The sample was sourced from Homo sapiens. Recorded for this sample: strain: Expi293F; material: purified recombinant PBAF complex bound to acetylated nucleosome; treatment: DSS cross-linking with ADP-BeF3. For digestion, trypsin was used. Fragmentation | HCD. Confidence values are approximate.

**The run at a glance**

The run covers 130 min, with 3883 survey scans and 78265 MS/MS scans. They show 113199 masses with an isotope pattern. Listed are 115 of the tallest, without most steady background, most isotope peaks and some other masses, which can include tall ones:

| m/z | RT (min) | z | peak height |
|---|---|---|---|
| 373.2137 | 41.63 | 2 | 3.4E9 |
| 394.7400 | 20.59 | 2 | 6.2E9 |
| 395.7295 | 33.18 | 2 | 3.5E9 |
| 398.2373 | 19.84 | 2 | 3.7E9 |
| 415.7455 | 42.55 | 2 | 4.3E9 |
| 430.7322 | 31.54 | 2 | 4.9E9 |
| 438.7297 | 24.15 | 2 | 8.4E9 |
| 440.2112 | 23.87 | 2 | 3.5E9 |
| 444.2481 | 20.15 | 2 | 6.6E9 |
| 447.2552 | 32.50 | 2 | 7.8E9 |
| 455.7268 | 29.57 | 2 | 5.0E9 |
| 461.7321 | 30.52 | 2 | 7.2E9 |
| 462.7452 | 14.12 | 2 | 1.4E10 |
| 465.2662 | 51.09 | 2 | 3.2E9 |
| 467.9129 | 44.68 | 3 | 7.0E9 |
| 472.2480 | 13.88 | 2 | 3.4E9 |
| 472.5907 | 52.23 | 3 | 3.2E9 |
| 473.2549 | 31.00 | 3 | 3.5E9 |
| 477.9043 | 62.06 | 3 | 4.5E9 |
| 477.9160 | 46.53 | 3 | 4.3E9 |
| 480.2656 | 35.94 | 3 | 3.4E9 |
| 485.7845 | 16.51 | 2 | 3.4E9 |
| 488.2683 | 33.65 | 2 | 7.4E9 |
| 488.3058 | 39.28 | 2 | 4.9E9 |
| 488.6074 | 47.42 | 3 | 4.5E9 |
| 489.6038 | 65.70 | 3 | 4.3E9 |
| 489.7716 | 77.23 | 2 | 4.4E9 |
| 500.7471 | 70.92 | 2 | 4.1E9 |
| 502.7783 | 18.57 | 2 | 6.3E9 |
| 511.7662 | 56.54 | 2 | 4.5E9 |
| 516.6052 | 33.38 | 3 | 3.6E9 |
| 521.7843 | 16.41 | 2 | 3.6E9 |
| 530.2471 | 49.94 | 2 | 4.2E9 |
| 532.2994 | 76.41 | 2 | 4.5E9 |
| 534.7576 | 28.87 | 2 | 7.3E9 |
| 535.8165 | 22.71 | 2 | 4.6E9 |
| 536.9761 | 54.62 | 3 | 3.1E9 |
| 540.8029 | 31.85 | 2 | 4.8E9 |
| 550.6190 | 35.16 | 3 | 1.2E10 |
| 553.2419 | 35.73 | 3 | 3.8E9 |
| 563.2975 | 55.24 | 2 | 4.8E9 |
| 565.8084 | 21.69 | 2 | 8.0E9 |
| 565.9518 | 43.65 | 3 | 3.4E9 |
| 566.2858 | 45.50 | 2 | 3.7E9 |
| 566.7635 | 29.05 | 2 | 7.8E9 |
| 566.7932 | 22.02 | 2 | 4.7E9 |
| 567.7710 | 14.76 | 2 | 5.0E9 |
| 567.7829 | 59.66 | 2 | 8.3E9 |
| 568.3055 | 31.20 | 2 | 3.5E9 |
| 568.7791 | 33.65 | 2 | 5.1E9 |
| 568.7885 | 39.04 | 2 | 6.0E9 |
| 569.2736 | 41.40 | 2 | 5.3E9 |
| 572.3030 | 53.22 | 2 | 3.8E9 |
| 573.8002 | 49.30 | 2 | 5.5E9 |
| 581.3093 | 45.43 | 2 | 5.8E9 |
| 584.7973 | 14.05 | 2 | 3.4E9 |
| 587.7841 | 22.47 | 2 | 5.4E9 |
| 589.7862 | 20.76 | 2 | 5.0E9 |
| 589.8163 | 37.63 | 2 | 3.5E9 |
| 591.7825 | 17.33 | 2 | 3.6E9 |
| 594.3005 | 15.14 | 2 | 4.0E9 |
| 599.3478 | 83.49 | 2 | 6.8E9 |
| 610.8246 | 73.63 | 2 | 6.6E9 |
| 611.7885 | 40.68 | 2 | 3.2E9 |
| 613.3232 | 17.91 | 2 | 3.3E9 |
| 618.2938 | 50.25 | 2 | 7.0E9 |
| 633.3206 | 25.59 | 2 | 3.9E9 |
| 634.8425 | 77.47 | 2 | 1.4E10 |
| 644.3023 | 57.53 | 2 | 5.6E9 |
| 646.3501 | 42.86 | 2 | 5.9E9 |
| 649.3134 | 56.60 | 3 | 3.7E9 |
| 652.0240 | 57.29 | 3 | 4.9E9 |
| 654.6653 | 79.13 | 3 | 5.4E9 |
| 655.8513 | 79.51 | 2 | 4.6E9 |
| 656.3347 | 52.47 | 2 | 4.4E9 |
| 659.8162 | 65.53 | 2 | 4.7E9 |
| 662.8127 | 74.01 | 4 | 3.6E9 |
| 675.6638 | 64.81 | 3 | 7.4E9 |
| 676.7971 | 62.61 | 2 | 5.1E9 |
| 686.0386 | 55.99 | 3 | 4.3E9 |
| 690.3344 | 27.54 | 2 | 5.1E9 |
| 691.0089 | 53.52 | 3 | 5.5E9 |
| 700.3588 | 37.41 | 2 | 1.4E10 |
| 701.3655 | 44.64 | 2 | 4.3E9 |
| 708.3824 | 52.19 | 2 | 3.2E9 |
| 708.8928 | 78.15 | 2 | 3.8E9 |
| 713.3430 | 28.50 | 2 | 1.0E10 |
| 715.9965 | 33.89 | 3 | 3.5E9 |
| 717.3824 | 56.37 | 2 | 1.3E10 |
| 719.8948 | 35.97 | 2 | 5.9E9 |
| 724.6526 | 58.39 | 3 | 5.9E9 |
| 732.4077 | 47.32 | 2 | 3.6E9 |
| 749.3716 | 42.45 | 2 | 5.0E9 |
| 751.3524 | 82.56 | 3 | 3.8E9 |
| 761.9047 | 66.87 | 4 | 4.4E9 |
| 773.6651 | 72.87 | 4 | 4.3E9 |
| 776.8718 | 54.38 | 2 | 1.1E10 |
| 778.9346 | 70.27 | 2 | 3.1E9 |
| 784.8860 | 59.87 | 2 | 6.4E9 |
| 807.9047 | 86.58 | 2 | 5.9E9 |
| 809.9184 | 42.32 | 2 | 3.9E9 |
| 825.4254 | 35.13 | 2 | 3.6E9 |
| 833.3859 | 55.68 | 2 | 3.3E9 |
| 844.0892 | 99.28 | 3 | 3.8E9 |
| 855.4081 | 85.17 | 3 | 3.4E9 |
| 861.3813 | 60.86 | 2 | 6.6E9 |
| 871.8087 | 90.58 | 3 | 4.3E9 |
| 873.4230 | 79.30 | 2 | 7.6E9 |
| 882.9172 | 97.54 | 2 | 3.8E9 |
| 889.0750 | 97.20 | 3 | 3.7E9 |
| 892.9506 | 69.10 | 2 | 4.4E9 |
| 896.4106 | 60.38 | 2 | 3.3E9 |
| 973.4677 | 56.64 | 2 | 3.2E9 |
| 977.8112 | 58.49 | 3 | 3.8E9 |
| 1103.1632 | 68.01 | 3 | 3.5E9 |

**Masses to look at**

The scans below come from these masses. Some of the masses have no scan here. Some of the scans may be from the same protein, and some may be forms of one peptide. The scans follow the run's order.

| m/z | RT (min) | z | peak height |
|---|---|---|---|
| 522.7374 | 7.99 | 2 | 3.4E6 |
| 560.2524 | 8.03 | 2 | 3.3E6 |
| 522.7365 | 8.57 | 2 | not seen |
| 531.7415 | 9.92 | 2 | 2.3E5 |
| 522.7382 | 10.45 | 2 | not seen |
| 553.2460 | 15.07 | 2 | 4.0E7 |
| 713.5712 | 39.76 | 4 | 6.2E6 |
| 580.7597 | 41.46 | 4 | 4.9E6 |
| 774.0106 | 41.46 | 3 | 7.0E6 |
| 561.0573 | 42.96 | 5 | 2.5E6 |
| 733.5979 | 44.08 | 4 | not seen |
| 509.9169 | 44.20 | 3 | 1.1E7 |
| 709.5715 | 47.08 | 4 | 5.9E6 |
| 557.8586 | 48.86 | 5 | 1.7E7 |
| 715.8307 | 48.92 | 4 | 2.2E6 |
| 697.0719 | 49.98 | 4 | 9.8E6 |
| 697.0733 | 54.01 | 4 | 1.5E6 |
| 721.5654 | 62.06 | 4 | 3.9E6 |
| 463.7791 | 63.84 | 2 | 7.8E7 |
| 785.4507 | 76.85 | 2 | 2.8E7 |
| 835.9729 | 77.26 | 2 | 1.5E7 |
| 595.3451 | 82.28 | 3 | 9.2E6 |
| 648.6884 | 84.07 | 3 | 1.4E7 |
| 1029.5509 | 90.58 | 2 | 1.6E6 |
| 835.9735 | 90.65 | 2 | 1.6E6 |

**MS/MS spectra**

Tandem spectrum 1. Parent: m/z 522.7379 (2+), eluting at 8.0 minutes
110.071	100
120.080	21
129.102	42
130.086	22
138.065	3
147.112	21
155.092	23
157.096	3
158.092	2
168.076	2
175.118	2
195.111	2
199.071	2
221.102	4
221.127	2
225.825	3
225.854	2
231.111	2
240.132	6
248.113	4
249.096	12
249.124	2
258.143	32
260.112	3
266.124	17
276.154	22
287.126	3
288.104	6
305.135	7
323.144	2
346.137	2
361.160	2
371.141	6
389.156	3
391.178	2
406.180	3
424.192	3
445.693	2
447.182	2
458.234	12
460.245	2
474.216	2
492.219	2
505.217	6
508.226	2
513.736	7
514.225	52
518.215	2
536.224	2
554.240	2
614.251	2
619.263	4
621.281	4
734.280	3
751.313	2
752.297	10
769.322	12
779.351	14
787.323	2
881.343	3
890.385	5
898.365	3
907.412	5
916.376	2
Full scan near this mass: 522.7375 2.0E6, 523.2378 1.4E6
Matches:
* HQGTFT[-18.0106]DEK (75%)
* HQGTFTD[-18.0106]EK (10%)
The doubt is over which residue is modified.
Protein: SWI/SNF complex subunit SMARCC1 (SMARCC1, Q92922)
Marked peaks for the first candidate: 147.112 [y1] | 276.154 [y2] | 391.178 [y3] | 474.216 [y4] | 621.281 [y5] | 779.351 [y7] | 907.412 [y8] | 266.124 [b2] | 323.144 [b3] | 424.192 [b4] | 769.322 [b7] | 898.365 [b8] | 129.102 [y1-H2O] | 130.086 [y1-NH3] | 258.143 [y2-H2O] | 890.385 [y8-NH3] | 445.693 [y8-NH3++] | 248.113 [b2-H2O] | 249.096 [b2-NH3] | 305.135 [b3-H2O] | 406.180 [b4-H2O] | 554.240 [b5-NH3] | 751.313 [b7-H2O] | 752.297 [b7-NH3] | 881.343 [b8-NH3] | 513.736 [precursor-H2O++] | 514.225 [precursor-NH3++] | 199.071 [internal-T[-18.0106]D] | 221.127 [internal-TF-CO] | 231.111 [internal-FT[-18.0106]] | 249.124 [internal-TF] | 346.137 [internal-FT[-18.0106]D] | 447.182 [internal-TFT[-18.0106]D] | 110.071 [H immonium] | 120.080 [F immonium]

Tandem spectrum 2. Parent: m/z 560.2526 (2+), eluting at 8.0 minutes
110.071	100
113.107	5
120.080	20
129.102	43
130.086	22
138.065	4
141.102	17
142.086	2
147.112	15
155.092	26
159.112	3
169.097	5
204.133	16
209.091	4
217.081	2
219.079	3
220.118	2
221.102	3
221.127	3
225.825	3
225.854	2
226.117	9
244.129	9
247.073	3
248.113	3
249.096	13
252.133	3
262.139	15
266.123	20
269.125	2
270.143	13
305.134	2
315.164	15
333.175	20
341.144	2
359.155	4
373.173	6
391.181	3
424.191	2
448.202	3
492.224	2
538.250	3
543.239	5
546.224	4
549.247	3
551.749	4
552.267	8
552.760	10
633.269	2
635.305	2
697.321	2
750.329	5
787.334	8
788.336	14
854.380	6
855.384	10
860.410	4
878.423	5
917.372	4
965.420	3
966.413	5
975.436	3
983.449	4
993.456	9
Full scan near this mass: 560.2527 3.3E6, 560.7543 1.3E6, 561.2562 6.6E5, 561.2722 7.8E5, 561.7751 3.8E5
Matches:
* HQGTFTDE[+57.0215]K (75%)
Protein: SWI/SNF complex subunit SMARCC1 (SMARCC1, Q92922), if the peptide is right
Marked peaks: 147.112 [y1] | 333.175 [y2] | 448.202 [y3] | 549.247 [y4] | 854.380 [y7] | 266.123 [b2] | 424.191 [b4] | 787.334 [b7] | 129.102 [y1-H2O] | 130.086 [y1-NH3] | 315.164 [y2-H2O] | 965.420 [y8-NH3] | 248.113 [b2-H2O] | 249.096 [b2-NH3] | 305.134 [b3-H2O] | 217.081 [internal-TD] | 110.071 [H immonium] | 120.080 [F immonium]

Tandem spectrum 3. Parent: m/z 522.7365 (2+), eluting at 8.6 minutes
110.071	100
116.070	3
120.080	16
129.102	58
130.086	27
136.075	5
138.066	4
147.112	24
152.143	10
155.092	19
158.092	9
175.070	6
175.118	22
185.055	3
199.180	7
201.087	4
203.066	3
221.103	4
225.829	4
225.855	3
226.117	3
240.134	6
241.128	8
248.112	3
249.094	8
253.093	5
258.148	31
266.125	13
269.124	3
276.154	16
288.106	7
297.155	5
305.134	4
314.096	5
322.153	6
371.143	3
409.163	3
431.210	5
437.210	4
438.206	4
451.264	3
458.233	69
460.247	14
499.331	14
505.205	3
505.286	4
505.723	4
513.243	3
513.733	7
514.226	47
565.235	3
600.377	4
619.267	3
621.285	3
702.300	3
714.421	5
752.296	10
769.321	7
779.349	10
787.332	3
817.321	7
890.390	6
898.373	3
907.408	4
Matches:
* HQGTFTD[-18.0106]EK (30%)
* HQGTFTDE[-18.0106]K (25%)
* HQGTFT[-18.0106]DEK (25%)
* HQGT[-18.0106]FTDEK (5%)
The doubt is over which residue is modified.
Protein: SWI/SNF complex subunit SMARCC1 (SMARCC1, Q92922)
Marked peaks for the first candidate: 147.112 [y1] | 276.154 [y2] | 621.285 [y5] | 779.349 [y7] | 907.408 [y8] | 266.125 [b2] | 769.321 [b7] | 898.373 [b8] | 129.102 [y1-H2O] | 130.086 [y1-NH3] | 258.148 [y2-H2O] | 890.390 [y8-NH3] | 248.112 [b2-H2O] | 249.094 [b2-NH3] | 305.134 [b3-H2O] | 752.296 [b7-NH3] | 513.733 [precursor-H2O++] | 514.226 [precursor-NH3++] | 110.071 [H immonium] | 120.080 [F immonium]

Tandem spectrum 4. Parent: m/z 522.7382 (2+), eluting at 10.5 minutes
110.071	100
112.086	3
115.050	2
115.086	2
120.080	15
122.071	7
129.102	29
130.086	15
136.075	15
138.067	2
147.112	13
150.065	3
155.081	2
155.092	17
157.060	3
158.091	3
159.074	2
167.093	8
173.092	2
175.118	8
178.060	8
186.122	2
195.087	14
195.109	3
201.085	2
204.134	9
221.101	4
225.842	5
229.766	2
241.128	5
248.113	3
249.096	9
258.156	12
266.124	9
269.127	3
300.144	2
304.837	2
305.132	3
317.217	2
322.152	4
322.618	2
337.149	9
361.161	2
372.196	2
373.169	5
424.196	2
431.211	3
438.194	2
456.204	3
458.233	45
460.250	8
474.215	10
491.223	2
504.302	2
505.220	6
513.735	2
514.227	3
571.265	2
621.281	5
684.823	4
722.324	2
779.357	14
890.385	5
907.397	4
Matches:
* HQGTFTD[-18.0106]EK (60%)
* HQGTFTDE[-18.0106]K (25%)
* HQGTFT[-18.0106]DEK (5%)
The doubt is over which residue is modified.
Protein: SWI/SNF complex subunit SMARCC1 (SMARCC1, Q92922)
Marked peaks for the first candidate: 147.112 [y1] | 373.169 [y3] | 474.215 [y4] | 621.281 [y5] | 722.324 [y6] | 779.357 [y7] | 266.124 [b2] | 424.196 [b4] | 571.265 [b5] | 129.102 [y1-H2O] | 130.086 [y1-NH3] | 456.204 [y4-H2O] | 890.385 [y8-NH3] | 248.113 [b2-H2O] | 249.096 [b2-NH3] | 305.132 [b3-H2O] | 513.735 [precursor-H2O++] | 514.227 [precursor-NH3++] | 159.074 [internal-GT] | 110.071 [H immonium] | 120.080 [F immonium]

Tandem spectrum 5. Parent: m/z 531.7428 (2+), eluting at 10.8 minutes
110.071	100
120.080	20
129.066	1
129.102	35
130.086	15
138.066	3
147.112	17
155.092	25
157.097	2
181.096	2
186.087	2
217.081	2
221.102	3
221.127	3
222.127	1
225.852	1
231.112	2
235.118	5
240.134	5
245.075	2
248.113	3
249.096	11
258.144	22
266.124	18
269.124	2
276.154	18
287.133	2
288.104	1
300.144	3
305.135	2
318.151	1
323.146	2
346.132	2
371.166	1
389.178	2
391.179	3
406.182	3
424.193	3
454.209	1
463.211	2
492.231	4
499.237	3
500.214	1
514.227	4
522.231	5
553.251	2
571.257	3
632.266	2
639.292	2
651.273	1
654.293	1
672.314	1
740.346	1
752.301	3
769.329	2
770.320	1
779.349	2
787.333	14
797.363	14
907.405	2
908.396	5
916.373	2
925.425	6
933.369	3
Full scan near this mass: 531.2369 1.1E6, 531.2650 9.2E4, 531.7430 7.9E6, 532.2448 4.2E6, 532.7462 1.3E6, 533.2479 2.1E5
Matches:
* HQGTFTDEK (99%)
Protein: SWI/SNF complex subunit SMARCC1 (SMARCC1, Q92922)
Marked peaks: 147.112 [y1] | 276.154 [y2] | 391.179 [y3] | 492.231 [y4] | 639.292 [y5] | 740.346 [y6] | 797.363 [y7] | 925.425 [y8] | 463.211 [y8++] | 266.124 [b2] | 323.146 [b3] | 424.193 [b4] | 571.257 [b5] | 672.314 [b6] | 787.333 [b7] | 916.373 [b8] | 129.102 [y1-H2O] | 130.086 [y1-NH3] | 258.144 [y2-H2O] | 779.349 [y7-H2O] | 907.405 [y8-H2O] | 908.396 [y8-NH3] | 454.209 [y8-H2O++] | 248.113 [b2-H2O] | 249.096 [b2-NH3] | 305.135 [b3-H2O] | 406.182 [b4-H2O] | 553.251 [b5-H2O] | 654.293 [b6-H2O] | 769.329 [b7-H2O] | 770.320 [b7-NH3] | 186.087 [internal-QG] | 217.081 [internal-TD] | 245.075 [internal-DE] | 269.124 [internal-QGT-H2O] | 287.133 [internal-QGT] | 110.071 [H immonium] | 120.080 [F immonium]

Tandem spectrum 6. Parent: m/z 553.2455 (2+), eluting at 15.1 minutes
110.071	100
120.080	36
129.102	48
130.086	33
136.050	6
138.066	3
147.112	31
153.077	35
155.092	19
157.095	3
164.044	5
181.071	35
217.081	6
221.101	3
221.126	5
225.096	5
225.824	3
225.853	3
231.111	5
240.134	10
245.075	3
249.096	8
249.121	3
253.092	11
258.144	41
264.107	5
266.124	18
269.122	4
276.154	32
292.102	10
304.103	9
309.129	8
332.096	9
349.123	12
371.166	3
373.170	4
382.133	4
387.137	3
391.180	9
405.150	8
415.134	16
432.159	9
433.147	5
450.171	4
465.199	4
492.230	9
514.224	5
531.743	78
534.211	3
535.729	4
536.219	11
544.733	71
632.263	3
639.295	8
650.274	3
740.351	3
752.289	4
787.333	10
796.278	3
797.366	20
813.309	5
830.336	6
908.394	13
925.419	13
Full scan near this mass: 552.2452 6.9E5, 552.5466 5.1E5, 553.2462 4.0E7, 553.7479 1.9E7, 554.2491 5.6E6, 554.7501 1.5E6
Compared with scan 5, this peptide measures about 43.01 Da heavier. Recurring here: scan 5's y1, y2, y3, y4, y5, y6, y7 and y8. Moved by the same mass: that scan's b2 to 309.129, b7 to 830.336.
Matches:
* [+43.0058]-HQGTFTDEK (90%)
Protein: SWI/SNF complex subunit SMARCC1 (SMARCC1, Q92922)
Marked peaks: 147.112 [y1] | 276.154 [y2] | 391.180 [y3] | 492.230 [y4] | 639.295 [y5] | 740.351 [y6] | 797.366 [y7] | 925.419 [y8] | 181.071 [b1] | 309.129 [b2] | 830.336 [b7] | 129.102 [y1-H2O] | 130.086 [y1-NH3] | 258.144 [y2-H2O] | 373.170 [y3-H2O] | 908.394 [y8-NH3] | 292.102 [b2-NH3] | 349.123 [b3-NH3] | 450.171 [b4-NH3] | 225.096 [b4-H2O++] | 813.309 [b7-NH3] | 153.077 [a1] | 544.733 [precursor-NH3++] | 217.081 [internal-TD] | 221.126 [internal-TF-CO] | 231.111 [internal-TF-H2O] | 245.075 [internal-DE] | 249.121 [internal-TF] | 465.199 [internal-TFTD] | 110.071 [H immonium] | 120.080 [F immonium]

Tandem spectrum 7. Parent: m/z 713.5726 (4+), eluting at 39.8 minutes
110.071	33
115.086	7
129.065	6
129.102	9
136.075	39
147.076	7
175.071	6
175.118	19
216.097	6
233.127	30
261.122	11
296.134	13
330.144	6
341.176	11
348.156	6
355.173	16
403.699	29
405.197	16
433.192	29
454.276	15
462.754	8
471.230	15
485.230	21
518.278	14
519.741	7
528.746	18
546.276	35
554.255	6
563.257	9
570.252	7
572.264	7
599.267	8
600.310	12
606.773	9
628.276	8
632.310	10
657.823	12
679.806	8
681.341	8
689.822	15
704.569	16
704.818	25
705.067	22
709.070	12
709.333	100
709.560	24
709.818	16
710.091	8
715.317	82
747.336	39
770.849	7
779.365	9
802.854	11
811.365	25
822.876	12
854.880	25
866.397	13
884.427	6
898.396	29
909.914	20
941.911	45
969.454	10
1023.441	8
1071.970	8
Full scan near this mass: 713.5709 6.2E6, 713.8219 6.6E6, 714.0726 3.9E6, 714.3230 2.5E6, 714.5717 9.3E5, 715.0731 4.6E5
Matches:
* ASHHIYPYSSSQDDEEW[+31.9898]LRPVM[+15.9949]R (80%)
Protein: SWI/SNF complex subunit SMARCC1 (SMARCC1, Q92922), if the peptide is right
Marked peaks: 175.118 [y1] | 518.278 [y4] | 632.310 [y9++] | 689.822 [y10++] | 747.336 [y11++] | 811.365 [y12++] | 854.880 [y13++] | 570.252 [y13+++] | 898.396 [y14++] | 599.267 [y14+++] | 941.911 [y15++] | 628.276 [y15+++] | 1023.441 [y16++] | 1071.970 [y17++] | 296.134 [b3] | 433.192 [b4] | 546.276 [b5] | 709.333 [b6] | 355.173 [b6++] | 403.699 [b7++] | 969.454 [b8] | 485.230 [b8++] | 528.746 [b9++] | 572.264 [b10++] | 679.806 [b12++] | 454.276 [y4-CH4SO] | 600.310 [y9-CH4SO++] | 657.823 [y10-CH4SO++] | 779.365 [y12-CH4SO++] | 802.854 [y12-NH3++] | 822.876 [y13-CH4SO++] | 866.397 [y14-CH4SO++] | 909.914 [y15-CH4SO++] | 519.741 [b9-H2O++] | 563.257 [b10-H2O++] | 606.773 [b11-H2O++] | 405.197 [a4] | 681.341 [a6] | 709.070 [precursor-H2O++++] | 147.076 [internal-SS-CO] | 175.071 [internal-SS] | 216.097 [internal-SQ] | 233.127 [internal-YP-CO] | 261.122 [internal-YP] | 330.144 [internal-PYS-H2O] | 348.156 [internal-PYS] | 110.071 [H immonium] | 136.075 [Y immonium]

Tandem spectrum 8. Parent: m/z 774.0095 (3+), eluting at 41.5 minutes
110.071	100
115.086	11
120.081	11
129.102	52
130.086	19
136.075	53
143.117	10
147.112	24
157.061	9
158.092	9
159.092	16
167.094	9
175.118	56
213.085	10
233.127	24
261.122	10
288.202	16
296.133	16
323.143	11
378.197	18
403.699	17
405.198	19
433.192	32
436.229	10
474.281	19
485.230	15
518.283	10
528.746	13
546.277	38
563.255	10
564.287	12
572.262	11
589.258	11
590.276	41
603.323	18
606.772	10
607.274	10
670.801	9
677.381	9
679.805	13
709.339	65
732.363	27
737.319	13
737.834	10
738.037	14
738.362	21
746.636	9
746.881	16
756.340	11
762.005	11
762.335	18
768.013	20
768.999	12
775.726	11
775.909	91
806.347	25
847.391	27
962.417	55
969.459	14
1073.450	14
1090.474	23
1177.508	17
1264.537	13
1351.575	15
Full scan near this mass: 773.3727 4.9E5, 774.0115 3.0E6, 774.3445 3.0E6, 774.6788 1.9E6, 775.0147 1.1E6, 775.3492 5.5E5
Matches:
* ASHHIYPYSSSQDDEEWLR (99%)
Protein: SWI/SNF complex subunit SMARCC1 (SMARCC1, Q92922)
Marked peaks: 175.118 [y1] | 288.202 [y2] | 474.281 [y3] | 603.323 [y4] | 732.363 [y5] | 847.391 [y6] | 962.417 [y7] | 1090.474 [y8] | 1177.508 [y9] | 589.258 [y9++] | 1264.537 [y10] | 1351.575 [y11] | 806.347 [y13++] | 296.133 [b3] | 433.192 [b4] | 546.277 [b5] | 709.339 [b6] | 403.699 [b7++] | 969.459 [b8] | 485.230 [b8++] | 528.746 [b9++] | 572.262 [b10++] | 679.805 [b12++] | 737.319 [b13++] | 1073.450 [b18++] | 158.092 [y1-NH3] | 563.255 [b10-H2O++] | 606.772 [b11-H2O++] | 670.801 [b12-H2O++] | 405.198 [a4] | 518.283 [a5] | 768.013 [precursor-H2O+++] | 233.127 [internal-YP-CO] | 261.122 [internal-YP] | 110.071 [H immonium] | 136.075 [Y immonium] | 159.092 [W immonium] | 607.274 [b11-H2O++ isotope]

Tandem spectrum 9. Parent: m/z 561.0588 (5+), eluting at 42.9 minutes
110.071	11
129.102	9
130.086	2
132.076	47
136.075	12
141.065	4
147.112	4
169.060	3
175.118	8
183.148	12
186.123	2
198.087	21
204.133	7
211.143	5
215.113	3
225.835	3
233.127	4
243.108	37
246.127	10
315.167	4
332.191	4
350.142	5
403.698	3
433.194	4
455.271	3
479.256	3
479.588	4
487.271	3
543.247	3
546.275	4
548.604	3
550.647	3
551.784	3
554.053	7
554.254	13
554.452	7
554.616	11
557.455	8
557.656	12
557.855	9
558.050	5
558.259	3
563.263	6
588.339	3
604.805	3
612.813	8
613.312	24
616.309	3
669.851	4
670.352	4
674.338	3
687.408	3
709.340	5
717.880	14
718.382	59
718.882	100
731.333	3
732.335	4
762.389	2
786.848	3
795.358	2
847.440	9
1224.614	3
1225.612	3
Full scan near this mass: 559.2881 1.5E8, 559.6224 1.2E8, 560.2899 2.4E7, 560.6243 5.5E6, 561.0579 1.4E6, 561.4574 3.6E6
Matches:
* ASHHIYPYSS[-18.0106]SQDDEEWLRPVM[+15.9949]R (25%)
* ASHHIYPYS[-18.0106]SSQDDEEWLRPVM[+15.9949]R (25%)
* ASHHIYPYSSS[-18.0106]QDDEEWLRPVM[+15.9949]R (15%)
The doubt is over which residue is modified.
Protein: SWI/SNF complex subunit SMARCC1 (SMARCC1, Q92922), if the peptide is right
Marked peaks for the first candidate: 175.118 [y1] | 487.271 [y7++] | 551.784 [y8++] | 616.309 [y9++] | 731.333 [y11++] | 795.358 [y12++] | 433.194 [b4] | 546.275 [b5] | 709.340 [b6] | 403.698 [b7++] | 563.263 [b10++] | 455.271 [y7-CH4SO++] | 786.848 [y12-NH3++] | 141.065 [b2-H2O] | 554.254 [b10-H2O++] | 557.455 [precursor-H2O^5] | 557.656 [precursor-NH3^5] | 110.071 [H immonium] | 136.075 [Y immonium] | 557.855 [precursor-NH3^5 isotope]

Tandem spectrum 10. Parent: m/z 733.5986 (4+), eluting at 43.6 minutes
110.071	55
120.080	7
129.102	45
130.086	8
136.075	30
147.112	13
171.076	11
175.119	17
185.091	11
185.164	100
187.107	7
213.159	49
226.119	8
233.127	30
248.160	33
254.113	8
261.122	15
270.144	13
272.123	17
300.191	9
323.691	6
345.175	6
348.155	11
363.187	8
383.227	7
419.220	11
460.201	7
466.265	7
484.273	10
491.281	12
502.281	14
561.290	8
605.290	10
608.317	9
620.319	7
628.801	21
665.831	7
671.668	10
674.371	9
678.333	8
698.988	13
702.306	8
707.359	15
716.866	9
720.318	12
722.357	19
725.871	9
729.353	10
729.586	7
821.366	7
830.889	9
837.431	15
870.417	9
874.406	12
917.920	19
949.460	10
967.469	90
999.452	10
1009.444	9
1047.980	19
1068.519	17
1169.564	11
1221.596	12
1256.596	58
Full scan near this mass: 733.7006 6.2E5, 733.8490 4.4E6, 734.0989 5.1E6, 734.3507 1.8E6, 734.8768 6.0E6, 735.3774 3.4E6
Matches:
* KASHHIYPYSSSQDDEEWLRPVMR (90%)
Protein: SWI/SNF complex subunit SMARCC1 (SMARCC1, Q92922)
Marked peaks: 175.119 [y1] | 502.281 [y4] | 608.317 [y9++] | 665.831 [y10++] | 830.889 [y13++] | 874.406 [y14++] | 917.920 [y15++] | 999.452 [y16++] | 1047.980 [y17++] | 698.988 [y17+++] | 561.290 [b5] | 674.371 [b6] | 837.431 [b7] | 419.220 [b7++] | 270.144 [b3-NH3] | 348.155 [internal-PYS] | 110.071 [H immonium] | 136.075 [Y immonium]

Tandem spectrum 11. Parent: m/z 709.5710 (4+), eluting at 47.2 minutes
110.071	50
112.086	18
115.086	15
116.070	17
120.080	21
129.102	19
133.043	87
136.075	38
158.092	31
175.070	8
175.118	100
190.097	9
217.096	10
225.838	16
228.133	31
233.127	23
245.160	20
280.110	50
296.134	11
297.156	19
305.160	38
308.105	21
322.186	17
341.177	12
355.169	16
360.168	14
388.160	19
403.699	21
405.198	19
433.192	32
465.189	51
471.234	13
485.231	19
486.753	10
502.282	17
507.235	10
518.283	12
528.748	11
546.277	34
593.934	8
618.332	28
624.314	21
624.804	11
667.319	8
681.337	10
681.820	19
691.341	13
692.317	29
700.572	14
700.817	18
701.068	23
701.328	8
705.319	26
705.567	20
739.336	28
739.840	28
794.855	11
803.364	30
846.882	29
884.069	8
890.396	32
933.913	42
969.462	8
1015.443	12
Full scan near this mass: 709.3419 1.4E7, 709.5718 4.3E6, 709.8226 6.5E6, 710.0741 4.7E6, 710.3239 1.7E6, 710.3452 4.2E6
Relative to scan 8, the neutral mass is about 515.25 Da heavier. Shared peaks include scan 8's b3, b4, b5, b7++, b8, b8++, b9++ and y1. Shifted by that mass, divided by the ion's charge: scan 8's y9++ to 846.882 (y13++ here).
Matches:
* ASHHIYPYSSSQDDEEW[+31.9898]LRPVMR (80%)
Protein: SWI/SNF complex subunit SMARCC1 (SMARCC1, Q92922), if the peptide is right
Marked peaks: 175.118 [y1] | 502.282 [y4] | 624.314 [y9++] | 681.820 [y10++] | 739.336 [y11++] | 803.364 [y12++] | 846.882 [y13++] | 890.396 [y14++] | 593.934 [y14+++] | 933.913 [y15++] | 1015.443 [y16++] | 296.134 [b3] | 433.192 [b4] | 546.277 [b5] | 355.169 [b6++] | 403.699 [b7++] | 969.462 [b8] | 485.231 [b8++] | 528.748 [b9++] | 158.092 [y1-NH3] | 486.753 [y7-NH3++] | 794.855 [y12-NH3++] | 405.198 [a4] | 518.283 [a5] | 705.319 [precursor-NH3++++] | 175.070 [internal-SS] | 110.071 [H immonium] | 112.086 [R-NH3 immonium] | 136.075 [Y immonium] | 705.567 [precursor-NH3++++ isotope] | 739.840 [y11++ isotope]

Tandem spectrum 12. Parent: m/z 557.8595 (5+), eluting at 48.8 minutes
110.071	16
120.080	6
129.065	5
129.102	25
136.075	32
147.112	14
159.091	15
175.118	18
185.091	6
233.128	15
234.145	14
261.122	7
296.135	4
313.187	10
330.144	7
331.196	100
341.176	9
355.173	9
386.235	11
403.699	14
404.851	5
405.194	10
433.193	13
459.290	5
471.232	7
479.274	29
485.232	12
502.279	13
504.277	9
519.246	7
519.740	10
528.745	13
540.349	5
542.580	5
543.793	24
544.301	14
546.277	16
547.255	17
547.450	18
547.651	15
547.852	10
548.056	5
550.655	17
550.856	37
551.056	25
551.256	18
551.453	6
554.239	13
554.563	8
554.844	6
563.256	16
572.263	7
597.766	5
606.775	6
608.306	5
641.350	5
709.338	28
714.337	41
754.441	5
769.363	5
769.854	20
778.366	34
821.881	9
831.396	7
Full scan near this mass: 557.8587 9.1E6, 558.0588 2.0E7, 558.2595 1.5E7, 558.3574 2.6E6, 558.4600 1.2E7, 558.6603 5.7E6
Matches:
* ASHHIYPYSSSQD[-18.0106]DEEWLRPVMR (40%)
* ASHHIYPYSSSQDD[-18.0106]EEWLRPVMR (40%)
* ASHHIYPYSSSQDDE[-18.0106]EWLRPVMR (5%)
The doubt is over which residue is modified.
Protein: SWI/SNF complex subunit SMARCC1 (SMARCC1, Q92922)
Marked peaks for the first candidate: 175.118 [y1] | 502.279 [y4] | 386.235 [y6++] | 479.274 [y7++] | 543.793 [y8++] | 714.337 [y11++] | 778.366 [y12++] | 519.246 [y12+++] | 821.881 [y13++] | 296.135 [b3] | 433.193 [b4] | 546.277 [b5] | 709.338 [b6] | 355.173 [b6++] | 403.699 [b7++] | 485.232 [b8++] | 528.745 [b9++] | 572.263 [b10++] | 641.350 [y5-NH3] | 754.441 [y6-NH3] | 769.363 [y12-H2O++] | 769.854 [y12-NH3++] | 519.740 [b9-H2O++] | 563.256 [b10-H2O++] | 606.775 [b11-H2O++] | 233.128 [internal-YP-CO] | 261.122 [internal-YP] | 110.071 [H immonium] | 136.075 [Y immonium] | 159.091 [W immonium]

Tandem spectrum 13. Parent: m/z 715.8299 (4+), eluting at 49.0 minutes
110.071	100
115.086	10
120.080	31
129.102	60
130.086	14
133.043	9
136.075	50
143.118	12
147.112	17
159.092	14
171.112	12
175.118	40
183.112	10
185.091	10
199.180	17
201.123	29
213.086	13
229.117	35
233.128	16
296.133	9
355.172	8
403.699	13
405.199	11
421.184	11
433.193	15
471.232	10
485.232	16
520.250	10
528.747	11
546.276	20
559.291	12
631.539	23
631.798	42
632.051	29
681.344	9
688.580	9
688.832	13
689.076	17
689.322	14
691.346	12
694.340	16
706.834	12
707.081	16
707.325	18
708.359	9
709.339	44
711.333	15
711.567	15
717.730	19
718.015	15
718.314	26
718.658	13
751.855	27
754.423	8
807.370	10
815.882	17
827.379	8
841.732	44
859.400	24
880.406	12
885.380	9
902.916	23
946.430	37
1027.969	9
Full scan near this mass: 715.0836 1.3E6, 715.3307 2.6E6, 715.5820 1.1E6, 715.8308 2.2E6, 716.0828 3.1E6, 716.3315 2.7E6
Matches:
* ASHHIYPYSSSQDDEEWLRPVM[+57.0215]R (35%)
* ASHHIYPYSSSQDDE[+57.0215]EWLRPVMR (15%)
* ASHHIYPYSSSQDDEE[+57.0215]WLRPVMR (15%)
* ASHHIYPYSSSQDD[+57.0215]EEWLRPVMR (10%)
The doubt is over which residue is modified.
Protein: SWI/SNF complex subunit SMARCC1 (SMARCC1, Q92922), if the peptide is right
Marked peaks for the first candidate: 175.118 [y1] | 694.340 [y10++] | 751.855 [y11++] | 815.882 [y12++] | 859.400 [y13++] | 902.916 [y14++] | 946.430 [y15++] | 1027.969 [y16++] | 296.133 [b3] | 433.193 [b4] | 546.276 [b5] | 709.339 [b6] | 355.172 [b6++] | 403.699 [b7++] | 485.232 [b8++] | 528.747 [b9++] | 807.370 [y12-NH3++] | 405.199 [a4] | 681.344 [a6] | 711.333 [precursor-H2O++++] | 711.567 [precursor-NH3++++] | 110.071 [H immonium] | 136.075 [Y immonium] | 159.092 [W immonium]

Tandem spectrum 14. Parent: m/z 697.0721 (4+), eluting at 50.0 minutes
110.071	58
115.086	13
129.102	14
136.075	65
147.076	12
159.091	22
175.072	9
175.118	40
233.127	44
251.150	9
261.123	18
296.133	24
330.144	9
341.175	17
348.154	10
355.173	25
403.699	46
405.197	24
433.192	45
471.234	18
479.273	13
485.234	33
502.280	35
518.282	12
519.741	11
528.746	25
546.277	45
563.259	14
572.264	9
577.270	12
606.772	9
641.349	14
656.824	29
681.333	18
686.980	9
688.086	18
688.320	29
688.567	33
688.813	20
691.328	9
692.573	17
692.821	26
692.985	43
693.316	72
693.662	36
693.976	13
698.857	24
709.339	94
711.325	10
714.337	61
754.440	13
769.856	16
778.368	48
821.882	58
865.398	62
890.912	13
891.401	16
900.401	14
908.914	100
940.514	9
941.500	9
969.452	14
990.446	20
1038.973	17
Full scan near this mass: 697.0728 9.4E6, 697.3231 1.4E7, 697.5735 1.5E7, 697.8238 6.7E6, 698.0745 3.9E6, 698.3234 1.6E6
Matches:
* ASHHIYPYSSSQDD[-18.0106]EEWLRPVMR (45%)
* ASHHIYPYSSSQDDEE[-18.0106]WLRPVMR (20%)
* ASHHIYPYSSSQDDE[-18.0106]EWLRPVMR (20%)
The doubt is over which residue is modified.
Protein: SWI/SNF complex subunit SMARCC1 (SMARCC1, Q92922)
Marked peaks for the first candidate: 175.118 [y1] | 502.280 [y4] | 479.273 [y7++] | 656.824 [y10++] | 714.337 [y11++] | 778.368 [y12++] | 821.882 [y13++] | 865.398 [y14++] | 577.270 [y14+++] | 908.914 [y15++] | 990.446 [y16++] | 1038.973 [y17++] | 692.985 [y17+++] | 296.133 [b3] | 433.192 [b4] | 546.277 [b5] | 709.339 [b6] | 355.173 [b6++] | 403.699 [b7++] | 969.452 [b8] | 485.234 [b8++] | 528.746 [b9++] | 572.264 [b10++] | 641.349 [y5-NH3] | 754.440 [y6-NH3] | 940.514 [y7-NH3] | 769.856 [y12-NH3++] | 900.401 [y15-NH3++] | 691.328 [b6-H2O] | 519.741 [b9-H2O++] | 563.259 [b10-H2O++] | 606.772 [b11-H2O++] | 405.197 [a4] | 518.282 [a5] | 692.573 [precursor-H2O++++] | 692.821 [precursor-NH3++++] | 147.076 [internal-SS-CO] | 175.072 [internal-SS] | 233.127 [internal-YP-CO] | 251.150 [internal-HI] | 261.123 [internal-YP] | 330.144 [internal-PYS-H2O] | 348.154 [internal-PYS] | 110.071 [H immonium] | 136.075 [Y immonium] | 159.091 [W immonium] | 693.316 [y17+++ isotope]

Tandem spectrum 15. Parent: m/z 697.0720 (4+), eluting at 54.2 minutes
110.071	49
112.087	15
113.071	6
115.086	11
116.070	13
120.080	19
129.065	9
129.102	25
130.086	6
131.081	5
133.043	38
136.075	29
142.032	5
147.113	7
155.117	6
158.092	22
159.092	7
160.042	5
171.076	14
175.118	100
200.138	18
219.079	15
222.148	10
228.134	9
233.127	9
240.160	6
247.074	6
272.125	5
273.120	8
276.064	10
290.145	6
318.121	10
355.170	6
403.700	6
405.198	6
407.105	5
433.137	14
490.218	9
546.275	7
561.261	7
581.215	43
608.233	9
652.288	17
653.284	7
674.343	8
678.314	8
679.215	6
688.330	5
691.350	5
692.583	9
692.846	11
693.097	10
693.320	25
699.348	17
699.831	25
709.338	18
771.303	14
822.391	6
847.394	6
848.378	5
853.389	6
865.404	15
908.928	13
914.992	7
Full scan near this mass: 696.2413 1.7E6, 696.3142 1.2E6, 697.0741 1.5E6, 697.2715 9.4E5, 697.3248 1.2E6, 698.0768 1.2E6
Matches:
* ASHHIYPYSSSQD[-18.0106]DEEWLRPVMR (10%)
* ASHHIYPYSSSQDD[-18.0106]EEWLRPVMR (10%)
* ASHHIYPYSS[-18.0106]SQDDEEWLRPVMR (5%)
* ASHHIYPYSSS[-18.0106]QDDEEWLRPVMR (5%)
The doubt is over which residue is modified.
Protein: SWI/SNF complex subunit SMARCC1 (SMARCC1, Q92922), if the peptide is right
Marked peaks for the first candidate: 175.118 [y1] | 865.404 [y14++] | 908.928 [y15++] | 546.275 [b5] | 709.338 [b6] | 355.170 [b6++] | 403.700 [b7++] | 158.092 [y1-NH3] | 131.081 [a2] | 692.583 [precursor-H2O++++] | 110.071 [H immonium] | 112.087 [R-NH3 immonium] | 136.075 [Y immonium] | 159.092 [W immonium]

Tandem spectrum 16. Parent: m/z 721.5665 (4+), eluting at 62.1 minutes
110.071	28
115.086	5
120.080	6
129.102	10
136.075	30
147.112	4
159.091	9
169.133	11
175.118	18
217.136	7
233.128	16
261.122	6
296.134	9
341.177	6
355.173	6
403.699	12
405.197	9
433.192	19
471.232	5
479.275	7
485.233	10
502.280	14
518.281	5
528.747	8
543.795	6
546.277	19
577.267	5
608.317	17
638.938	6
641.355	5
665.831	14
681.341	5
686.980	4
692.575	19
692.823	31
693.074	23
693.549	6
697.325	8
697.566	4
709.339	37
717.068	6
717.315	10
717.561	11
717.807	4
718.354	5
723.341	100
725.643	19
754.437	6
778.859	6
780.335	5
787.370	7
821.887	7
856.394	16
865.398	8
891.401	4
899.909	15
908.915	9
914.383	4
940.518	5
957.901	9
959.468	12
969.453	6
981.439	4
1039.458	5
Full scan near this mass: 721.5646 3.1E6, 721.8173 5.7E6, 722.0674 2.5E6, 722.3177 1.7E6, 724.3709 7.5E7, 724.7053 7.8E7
Compared with scan 10, this peptide measures about 48.13 Da lighter. Recurring here: that scan's y1, y4, y9++ and y10++.
Matches:
* ASHHIYPYSSS[+79.9663]QDDEEWLRPVMR (85%)
* ASHHIYPYSS[+79.9663]SQDDEEWLRPVMR (10%)
The doubt is over which residue is modified.
Protein: SWI/SNF complex subunit SMARCC1 (SMARCC1, Q92922)
Marked peaks for the first candidate: 175.118 [y1] | 502.280 [y4] | 479.275 [y7++] | 543.795 [y8++] | 608.317 [y9++] | 665.831 [y10++] | 723.341 [y11++] | 787.370 [y12++] | 914.383 [y14++] | 957.901 [y15++] | 638.938 [y15+++] | 725.643 [y17+++] | 296.134 [b3] | 433.192 [b4] | 546.277 [b5] | 709.339 [b6] | 355.173 [b6++] | 403.699 [b7++] | 969.453 [b8] | 485.233 [b8++] | 528.747 [b9++] | 641.355 [y5-NH3] | 754.437 [y6-NH3] | 940.518 [y7-NH3] | 778.859 [y12-NH3++] | 821.887 [y13-H3PO4++] | 865.398 [y14-H3PO4++] | 908.915 [y15-H3PO4++] | 405.197 [a4] | 518.281 [a5] | 681.341 [a6] | 717.068 [precursor-H2O++++] | 717.315 [precursor-NH3++++] | 233.128 [internal-YP-CO] | 261.122 [internal-YP] | 110.071 [H immonium] | 136.075 [Y immonium] | 159.091 [W immonium] | 717.561 [precursor-NH3++++ isotope] | 717.807 [precursor-NH3++++ 2nd isotope]

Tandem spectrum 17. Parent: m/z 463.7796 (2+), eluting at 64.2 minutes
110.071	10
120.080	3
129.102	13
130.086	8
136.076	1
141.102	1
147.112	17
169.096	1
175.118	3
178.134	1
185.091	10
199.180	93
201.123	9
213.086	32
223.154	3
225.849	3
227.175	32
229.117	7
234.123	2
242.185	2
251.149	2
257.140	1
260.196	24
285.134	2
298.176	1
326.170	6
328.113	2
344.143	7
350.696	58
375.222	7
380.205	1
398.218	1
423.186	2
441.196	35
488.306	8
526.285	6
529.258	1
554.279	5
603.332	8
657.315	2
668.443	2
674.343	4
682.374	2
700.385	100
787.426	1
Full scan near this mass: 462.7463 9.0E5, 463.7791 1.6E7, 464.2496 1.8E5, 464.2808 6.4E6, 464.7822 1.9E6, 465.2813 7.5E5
Matches:
* LIPDIDLK (99%)
Protein: SWI/SNF complex subunit SMARCC1 (SMARCC1, Q92922)
Marked peaks: 147.112 [y1] | 260.196 [y2] | 375.222 [y3] | 488.306 [y4] | 603.332 [y5] | 700.385 [y6] | 350.696 [y6++] | 227.175 [b2] | 129.102 [y1-H2O] | 130.086 [y1-NH3] | 242.185 [y2-H2O] | 682.374 [y6-H2O] | 199.180 [a2] | 185.091 [internal-PD-CO] | 201.123 [internal-DI-CO] | 213.086 [internal-PD] | 229.117 [internal-DI] | 326.170 [internal-IPD] | 344.143 [internal-DID] | 441.196 [internal-PDID] | 554.279 [internal-PDIDL]

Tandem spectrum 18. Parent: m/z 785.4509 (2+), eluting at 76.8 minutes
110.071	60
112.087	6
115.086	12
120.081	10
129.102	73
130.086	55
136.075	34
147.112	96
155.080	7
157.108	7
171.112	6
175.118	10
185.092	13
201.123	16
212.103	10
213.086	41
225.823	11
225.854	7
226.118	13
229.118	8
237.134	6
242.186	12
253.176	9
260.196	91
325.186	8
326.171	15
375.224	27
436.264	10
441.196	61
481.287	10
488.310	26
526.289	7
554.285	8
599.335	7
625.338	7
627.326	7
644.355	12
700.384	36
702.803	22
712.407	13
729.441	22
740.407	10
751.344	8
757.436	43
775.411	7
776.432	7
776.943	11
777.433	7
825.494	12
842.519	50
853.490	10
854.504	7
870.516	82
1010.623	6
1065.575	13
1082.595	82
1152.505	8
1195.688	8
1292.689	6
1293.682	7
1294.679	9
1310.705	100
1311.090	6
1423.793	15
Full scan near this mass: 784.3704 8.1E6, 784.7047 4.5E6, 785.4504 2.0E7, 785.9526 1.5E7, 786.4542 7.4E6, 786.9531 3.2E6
Against scan 17, this peptide measures about 643.34 Da heavier. The peaks in common include scan 17's y1, y2, y3, y4 and y6. Moved by the same mass: scan 17's b2 to 870.516 (b7 here).
Matches:
* RPNIYLIPDIDLK (99%)
Protein: SWI/SNF complex subunit SMARCC1 (SMARCC1, Q92922)
Marked peaks: 147.112 [y1] | 260.196 [y2] | 375.224 [y3] | 488.310 [y4] | 700.384 [y6] | 481.287 [b4] | 644.355 [b5] | 757.436 [b6] | 870.516 [b7] | 1082.595 [b9] | 1195.688 [b10] | 1310.705 [b11] | 1423.793 [b12] | 712.407 [b12++] | 129.102 [y1-H2O] | 130.086 [y1-NH3] | 242.186 [y2-H2O] | 237.134 [b2-NH3] | 627.326 [b5-NH3] | 740.407 [b6-NH3] | 853.490 [b7-NH3] | 1065.575 [b9-NH3] | 1292.689 [b11-H2O] | 1293.682 [b11-NH3] | 729.441 [a6] | 842.519 [a7] | 776.943 [precursor-NH3++] | 185.092 [internal-PD-CO] | 201.123 [internal-DI-CO] | 212.103 [internal-PN] | 213.086 [internal-PD] | 229.118 [internal-DI] | 325.186 [internal-PNI] | 326.171 [internal-IPD] | 441.196 [internal-PDID] | 112.087 [R-NH3 immonium] | 136.075 [Y immonium] | 1294.679 [b11-NH3 isotope]

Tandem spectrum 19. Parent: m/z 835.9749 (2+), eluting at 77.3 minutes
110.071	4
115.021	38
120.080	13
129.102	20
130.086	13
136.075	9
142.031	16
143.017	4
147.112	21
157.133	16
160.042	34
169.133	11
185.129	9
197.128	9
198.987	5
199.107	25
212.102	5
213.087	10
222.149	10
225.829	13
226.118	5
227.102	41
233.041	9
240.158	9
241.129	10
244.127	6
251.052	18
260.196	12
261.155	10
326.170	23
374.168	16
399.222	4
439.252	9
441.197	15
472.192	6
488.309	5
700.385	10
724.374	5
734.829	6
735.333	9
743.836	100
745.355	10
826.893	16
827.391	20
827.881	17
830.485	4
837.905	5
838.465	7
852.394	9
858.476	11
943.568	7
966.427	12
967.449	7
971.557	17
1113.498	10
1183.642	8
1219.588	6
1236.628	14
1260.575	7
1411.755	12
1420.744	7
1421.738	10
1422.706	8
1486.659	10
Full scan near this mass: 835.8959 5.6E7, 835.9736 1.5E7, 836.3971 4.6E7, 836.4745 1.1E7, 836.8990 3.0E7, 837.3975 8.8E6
Relative to scan 18, the neutral mass is about 101.05 Da heavier. Shared peaks include that scan's y1, y2, y4 and y6. Shifted by that mass: scan 18's b6 to 858.476 (b7 here), b7 to 971.557 (b8 here), b9 to 1183.642 (b10 here), b11 to 1411.755 (b12 here).
Matches:
* TRPNIYLIPDIDLK (80%)
Protein: SWI/SNF complex subunit SMARCC1 (SMARCC1, Q92922), if the peptide is right
Marked peaks: 147.112 [y1] | 260.196 [y2] | 488.309 [y4] | 700.385 [y6] | 858.476 [b7] | 971.557 [b8] | 1183.642 [b10] | 1411.755 [b12] | 129.102 [y1-H2O] | 130.086 [y1-NH3] | 241.129 [b2-NH3] | 830.485 [a7] | 943.568 [a8] | 136.075 [Y immonium]

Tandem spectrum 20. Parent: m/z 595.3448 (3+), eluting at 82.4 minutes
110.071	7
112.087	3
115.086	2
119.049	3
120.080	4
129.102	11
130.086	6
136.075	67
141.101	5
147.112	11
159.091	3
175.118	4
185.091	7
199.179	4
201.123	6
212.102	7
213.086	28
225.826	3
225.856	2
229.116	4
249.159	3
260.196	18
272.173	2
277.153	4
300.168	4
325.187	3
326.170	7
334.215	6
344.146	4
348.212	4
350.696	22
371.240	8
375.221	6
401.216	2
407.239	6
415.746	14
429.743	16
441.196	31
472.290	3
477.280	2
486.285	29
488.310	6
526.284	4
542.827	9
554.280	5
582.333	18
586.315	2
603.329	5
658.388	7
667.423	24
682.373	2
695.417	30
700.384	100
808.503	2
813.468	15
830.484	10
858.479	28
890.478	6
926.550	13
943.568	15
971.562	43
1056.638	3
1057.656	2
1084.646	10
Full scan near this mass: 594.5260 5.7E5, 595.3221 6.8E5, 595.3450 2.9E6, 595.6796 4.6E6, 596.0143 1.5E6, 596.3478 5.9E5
Against scan 18, this peptide measures about 214.13 Da heavier. The peaks in common include scan 18's y1, y2, y3, y4 and y6. Shifted by that mass: that scan's b4 to 695.417 (b6 here), b5 to 858.479 (b7 here), b6 to 971.562 (b8 here), b7 to 1084.646 (b9 here).
Matches:
* LTRPNIYLIPDIDLK (99%)
Protein: SWI/SNF complex subunit SMARCC1 (SMARCC1, Q92922)
Marked peaks: 147.112 [y1] | 260.196 [y2] | 375.221 [y3] | 488.310 [y4] | 603.329 [y5] | 700.384 [y6] | 350.696 [y6++] | 813.468 [y7] | 407.239 [y7++] | 926.550 [y8] | 371.240 [b3] | 582.333 [b5] | 695.417 [b6] | 348.212 [b6++] | 858.479 [b7] | 429.743 [b7++] | 971.562 [b8] | 486.285 [b8++] | 1084.646 [b9] | 542.827 [b9++] | 129.102 [y1-H2O] | 130.086 [y1-NH3] | 682.373 [y6-H2O] | 477.280 [b8-H2O++] | 667.423 [a6] | 830.484 [a7] | 943.568 [a8] | 185.091 [internal-PD-CO] | 201.123 [internal-DI-CO] | 212.102 [internal-PN] | 213.086 [internal-PD] | 229.116 [internal-DI] | 249.159 [internal-IY-CO] | 277.153 [internal-IY] | 325.187 [internal-PNI] | 326.170 [internal-IPD] | 344.146 [internal-DID] | 441.196 [internal-PDID] | 554.280 [internal-PDIDL] | 112.087 [R-NH3 immonium] | 136.075 [Y immonium]

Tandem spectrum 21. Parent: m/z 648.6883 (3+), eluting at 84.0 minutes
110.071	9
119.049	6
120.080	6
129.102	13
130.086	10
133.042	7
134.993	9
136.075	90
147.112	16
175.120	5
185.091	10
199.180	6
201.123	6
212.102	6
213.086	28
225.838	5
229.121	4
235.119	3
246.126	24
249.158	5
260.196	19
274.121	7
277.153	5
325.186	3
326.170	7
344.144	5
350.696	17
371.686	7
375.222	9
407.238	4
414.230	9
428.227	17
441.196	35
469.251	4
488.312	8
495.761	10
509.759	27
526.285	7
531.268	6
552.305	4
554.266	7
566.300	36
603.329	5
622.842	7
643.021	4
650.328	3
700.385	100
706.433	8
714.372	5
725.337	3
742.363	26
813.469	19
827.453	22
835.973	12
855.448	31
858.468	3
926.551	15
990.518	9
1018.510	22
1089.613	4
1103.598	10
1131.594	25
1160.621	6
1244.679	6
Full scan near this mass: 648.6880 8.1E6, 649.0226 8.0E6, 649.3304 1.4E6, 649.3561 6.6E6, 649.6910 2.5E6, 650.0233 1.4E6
Compared with scan 20, the neutral mass is about 160.03 Da heavier. Shared peaks include scan 20's y2, y3, y5, y6, y6++, y7, y7++ and y8. Shifted by that mass, divided by the ion's charge: scan 20's b3 to 531.268 (b4 here), b5 to 742.363 (b6 here), b6 to 855.448 (b7 here), b6++ to 428.227 (b7++ here), b7 to 1018.510 (b8 here).
Matches:
* C[+57.0215]LTRPNIYLIPDIDLK (99%)
Protein: SWI/SNF complex subunit SMARCC1 (SMARCC1, Q92922)
Marked peaks: 147.112 [y1] | 260.196 [y2] | 375.222 [y3] | 603.329 [y5] | 700.385 [y6] | 350.696 [y6++] | 813.469 [y7] | 407.238 [y7++] | 926.551 [y8] | 1089.613 [y9] | 835.973 [y14++] | 274.121 [b2] | 531.268 [b4] | 742.363 [b6] | 371.686 [b6++] | 855.448 [b7] | 428.227 [b7++] | 1018.510 [b8] | 509.759 [b8++] | 1131.594 [b9] | 566.300 [b9++] | 1244.679 [b10] | 622.842 [b10++] | 129.102 [y1-H2O] | 130.086 [y1-NH3] | 725.337 [b6-NH3] | 133.042 [a1] | 246.126 [a2] | 714.372 [a6] | 827.453 [a7] | 990.518 [a8] | 1103.598 [a9] | 643.021 [precursor-NH3+++] | 185.091 [internal-PD-CO] | 212.102 [internal-PN] | 213.086 [internal-PD] | 249.158 [internal-IY-CO] | 277.153 [internal-IY] | 325.186 [internal-PNI] | 326.170 [internal-IPD] | 344.144 [internal-DID] | 441.196 [internal-PDID] | 469.251 [internal-TRPN] | 136.075 [Y immonium]

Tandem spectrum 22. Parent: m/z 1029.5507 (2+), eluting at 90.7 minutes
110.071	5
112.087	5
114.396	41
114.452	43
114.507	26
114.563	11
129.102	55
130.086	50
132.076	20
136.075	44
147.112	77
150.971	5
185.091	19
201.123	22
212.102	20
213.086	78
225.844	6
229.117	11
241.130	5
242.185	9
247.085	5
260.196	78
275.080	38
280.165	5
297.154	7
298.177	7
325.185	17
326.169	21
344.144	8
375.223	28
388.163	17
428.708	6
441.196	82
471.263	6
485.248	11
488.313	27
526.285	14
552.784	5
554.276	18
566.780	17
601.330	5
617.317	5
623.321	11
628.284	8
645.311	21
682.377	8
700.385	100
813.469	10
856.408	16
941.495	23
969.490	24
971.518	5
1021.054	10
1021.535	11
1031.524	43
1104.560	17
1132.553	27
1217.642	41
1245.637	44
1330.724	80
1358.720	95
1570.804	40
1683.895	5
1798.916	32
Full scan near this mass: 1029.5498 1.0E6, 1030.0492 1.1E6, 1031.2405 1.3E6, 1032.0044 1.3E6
Relative to scan 21, the neutral mass is about 114.04 Da heavier. Recurring here: that scan's y1, y2, y3, y6 and y7. Shifted by that mass, divided by the ion's charge: scan 21's b2 to 388.163 (b3 here), b4 to 645.311 (b5 here), b6 to 856.408 (b7 here), b7 to 969.490 (b8 here), b7++ to 485.248 (b8++ here).
Matches:
* NC[+57.0215]LTRPNIYLIPDIDLK (99%)
Protein: SWI/SNF complex subunit SMARCC1 (SMARCC1, Q92922)
Marked peaks: 147.112 [y1] | 260.196 [y2] | 375.223 [y3] | 700.385 [y6] | 813.469 [y7] | 275.080 [b2] | 388.163 [b3] | 645.311 [b5] | 856.408 [b7] | 969.490 [b8] | 485.248 [b8++] | 1132.553 [b9] | 566.780 [b9++] | 1245.637 [b10] | 623.321 [b10++] | 1358.720 [b11] | 1570.804 [b13] | 1683.895 [b14] | 1798.916 [b15] | 129.102 [y1-H2O] | 130.086 [y1-NH3] | 242.185 [y2-H2O] | 682.377 [y6-H2O] | 628.284 [b5-NH3] | 247.085 [a2] | 617.317 [a5] | 941.495 [a8] | 1104.560 [a9] | 1217.642 [a10] | 1330.724 [a11] | 185.091 [internal-PD-CO] | 201.123 [internal-DI-CO] | 212.102 [internal-PN] | 213.086 [internal-PD] | 229.117 [internal-DI] | 325.185 [internal-PNI] | 326.169 [internal-IPD] | 344.144 [internal-DID] | 441.196 [internal-PDID] | 554.276 [internal-PDIDL] | 601.330 [internal-PNIYL] | 112.087 [R-NH3 immonium] | 136.075 [Y immonium]

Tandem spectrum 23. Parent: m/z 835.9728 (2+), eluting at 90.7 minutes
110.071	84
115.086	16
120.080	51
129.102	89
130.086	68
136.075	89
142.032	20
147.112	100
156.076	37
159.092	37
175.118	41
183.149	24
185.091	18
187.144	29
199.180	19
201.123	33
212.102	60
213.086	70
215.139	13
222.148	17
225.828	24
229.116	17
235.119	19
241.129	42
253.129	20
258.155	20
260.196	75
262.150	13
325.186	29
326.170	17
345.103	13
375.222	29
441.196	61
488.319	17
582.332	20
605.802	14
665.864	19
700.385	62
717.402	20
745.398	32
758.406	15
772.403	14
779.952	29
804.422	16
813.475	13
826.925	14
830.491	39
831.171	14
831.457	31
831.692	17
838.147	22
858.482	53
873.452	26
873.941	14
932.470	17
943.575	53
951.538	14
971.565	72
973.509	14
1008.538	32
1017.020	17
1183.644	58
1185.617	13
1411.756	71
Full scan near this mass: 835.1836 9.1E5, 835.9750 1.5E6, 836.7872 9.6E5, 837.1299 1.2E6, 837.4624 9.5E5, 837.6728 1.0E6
Compared with scan 18, this peptide measures about 101.04 Da heavier. Recurring here: that scan's y1, y2, y3 and y6. Moved by the same mass: scan 18's b4 to 582.332 (b5 here), b5 to 745.398 (b6 here), b6 to 858.482 (b7 here), b7 to 971.565 (b8 here), b9 to 1183.644 (b10 here).
Matches:
* TRPNIYLIPDIDLK (99%)
Protein: SWI/SNF complex subunit SMARCC1 (SMARCC1, Q92922)
Marked peaks: 147.112 [y1] | 260.196 [y2] | 375.222 [y3] | 700.385 [y6] | 813.475 [y7] | 258.155 [b2] | 582.332 [b5] | 745.398 [b6] | 858.482 [b7] | 971.565 [b8] | 1183.644 [b10] | 1411.756 [b12] | 129.102 [y1-H2O] | 130.086 [y1-NH3] | 241.129 [b2-NH3] | 717.402 [a6] | 830.491 [a7] | 943.575 [a8] | 325.186 [internal-PNI] | 326.170 [internal-IPD] | 441.196 [internal-PDID] | 136.075 [Y immonium]

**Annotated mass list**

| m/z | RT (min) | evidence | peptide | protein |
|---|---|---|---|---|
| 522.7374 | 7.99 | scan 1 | HQGTFT[-18.0106]DEK (site uncertain) | SMARCC1 |
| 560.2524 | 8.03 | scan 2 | HQGTFTDE[+57.0215]K (uncertain) | SMARCC1, if the peptide is right |
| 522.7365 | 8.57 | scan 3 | HQGTFTD[-18.0106]EK (site uncertain) | SMARCC1 |
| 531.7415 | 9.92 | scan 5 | HQGTFTDEK | SMARCC1 |
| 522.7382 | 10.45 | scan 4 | HQGTFTD[-18.0106]EK (site uncertain) | SMARCC1 |
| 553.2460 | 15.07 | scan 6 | [+43.0058]-HQGTFTDEK | SMARCC1 |
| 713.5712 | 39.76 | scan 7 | ASHHIYPYSSSQDDEEW[+31.9898]LRPVM[+15.9949]R (uncertain) | SMARCC1, if the peptide is right |
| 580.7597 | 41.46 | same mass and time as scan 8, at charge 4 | ASHHIYPYSSSQDDEEWLR | SMARCC1 |
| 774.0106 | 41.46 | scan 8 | ASHHIYPYSSSQDDEEWLR | SMARCC1 |
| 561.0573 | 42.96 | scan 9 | ASHHIYPYSS[-18.0106]SQDDEEWLRPVM[+15.9949]R (only a guess) | SMARCC1, if the peptide is right |
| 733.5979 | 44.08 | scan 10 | KASHHIYPYSSSQDDEEWLRPVMR | SMARCC1 |
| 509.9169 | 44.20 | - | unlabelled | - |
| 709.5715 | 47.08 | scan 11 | ASHHIYPYSSSQDDEEW[+31.9898]LRPVMR (uncertain) | SMARCC1, if the peptide is right |
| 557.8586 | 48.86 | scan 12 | ASHHIYPYSSSQD[-18.0106]DEEWLRPVMR (site uncertain) | SMARCC1 |
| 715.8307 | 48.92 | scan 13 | ASHHIYPYSSSQDDEEWLRPVM[+57.0215]R (only a guess) | SMARCC1, if the peptide is right |
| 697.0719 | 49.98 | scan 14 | ASHHIYPYSSSQDD[-18.0106]EEWLRPVMR (site uncertain) | SMARCC1 |
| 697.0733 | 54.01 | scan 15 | ASHHIYPYSSSQD[-18.0106]DEEWLRPVMR (only a guess) | SMARCC1, if the peptide is right |
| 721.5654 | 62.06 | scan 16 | ASHHIYPYSSS[+79.9663]QDDEEWLRPVMR (site uncertain) | SMARCC1 |
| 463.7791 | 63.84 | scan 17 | LIPDIDLK | SMARCC1 |
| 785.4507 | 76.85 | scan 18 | RPNIYLIPDIDLK | SMARCC1 |
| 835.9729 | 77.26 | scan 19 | TRPNIYLIPDIDLK (uncertain) | SMARCC1, if the peptide is right |
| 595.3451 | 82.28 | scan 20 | LTRPNIYLIPDIDLK | SMARCC1 |
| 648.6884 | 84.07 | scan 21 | C[+57.0215]LTRPNIYLIPDIDLK | SMARCC1 |
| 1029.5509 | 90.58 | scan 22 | NC[+57.0215]LTRPNIYLIPDIDLK | SMARCC1 |
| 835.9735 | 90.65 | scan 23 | TRPNIYLIPDIDLK | SMARCC1 |

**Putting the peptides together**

- Scans 1, 3, 4, 5, 6, 8, 10, 12, 14, 16, 17, 18, 20, 21, 22 and 23: 10 peptides of SWI/SNF complex subunit SMARCC1 (SMARCC1, Q92922). These scans cover residues 163-179, 191-199 and 201-224 of its 1105 residues. Scans 2, 7, 9, 11, 13, 15 and 19 may belong here too.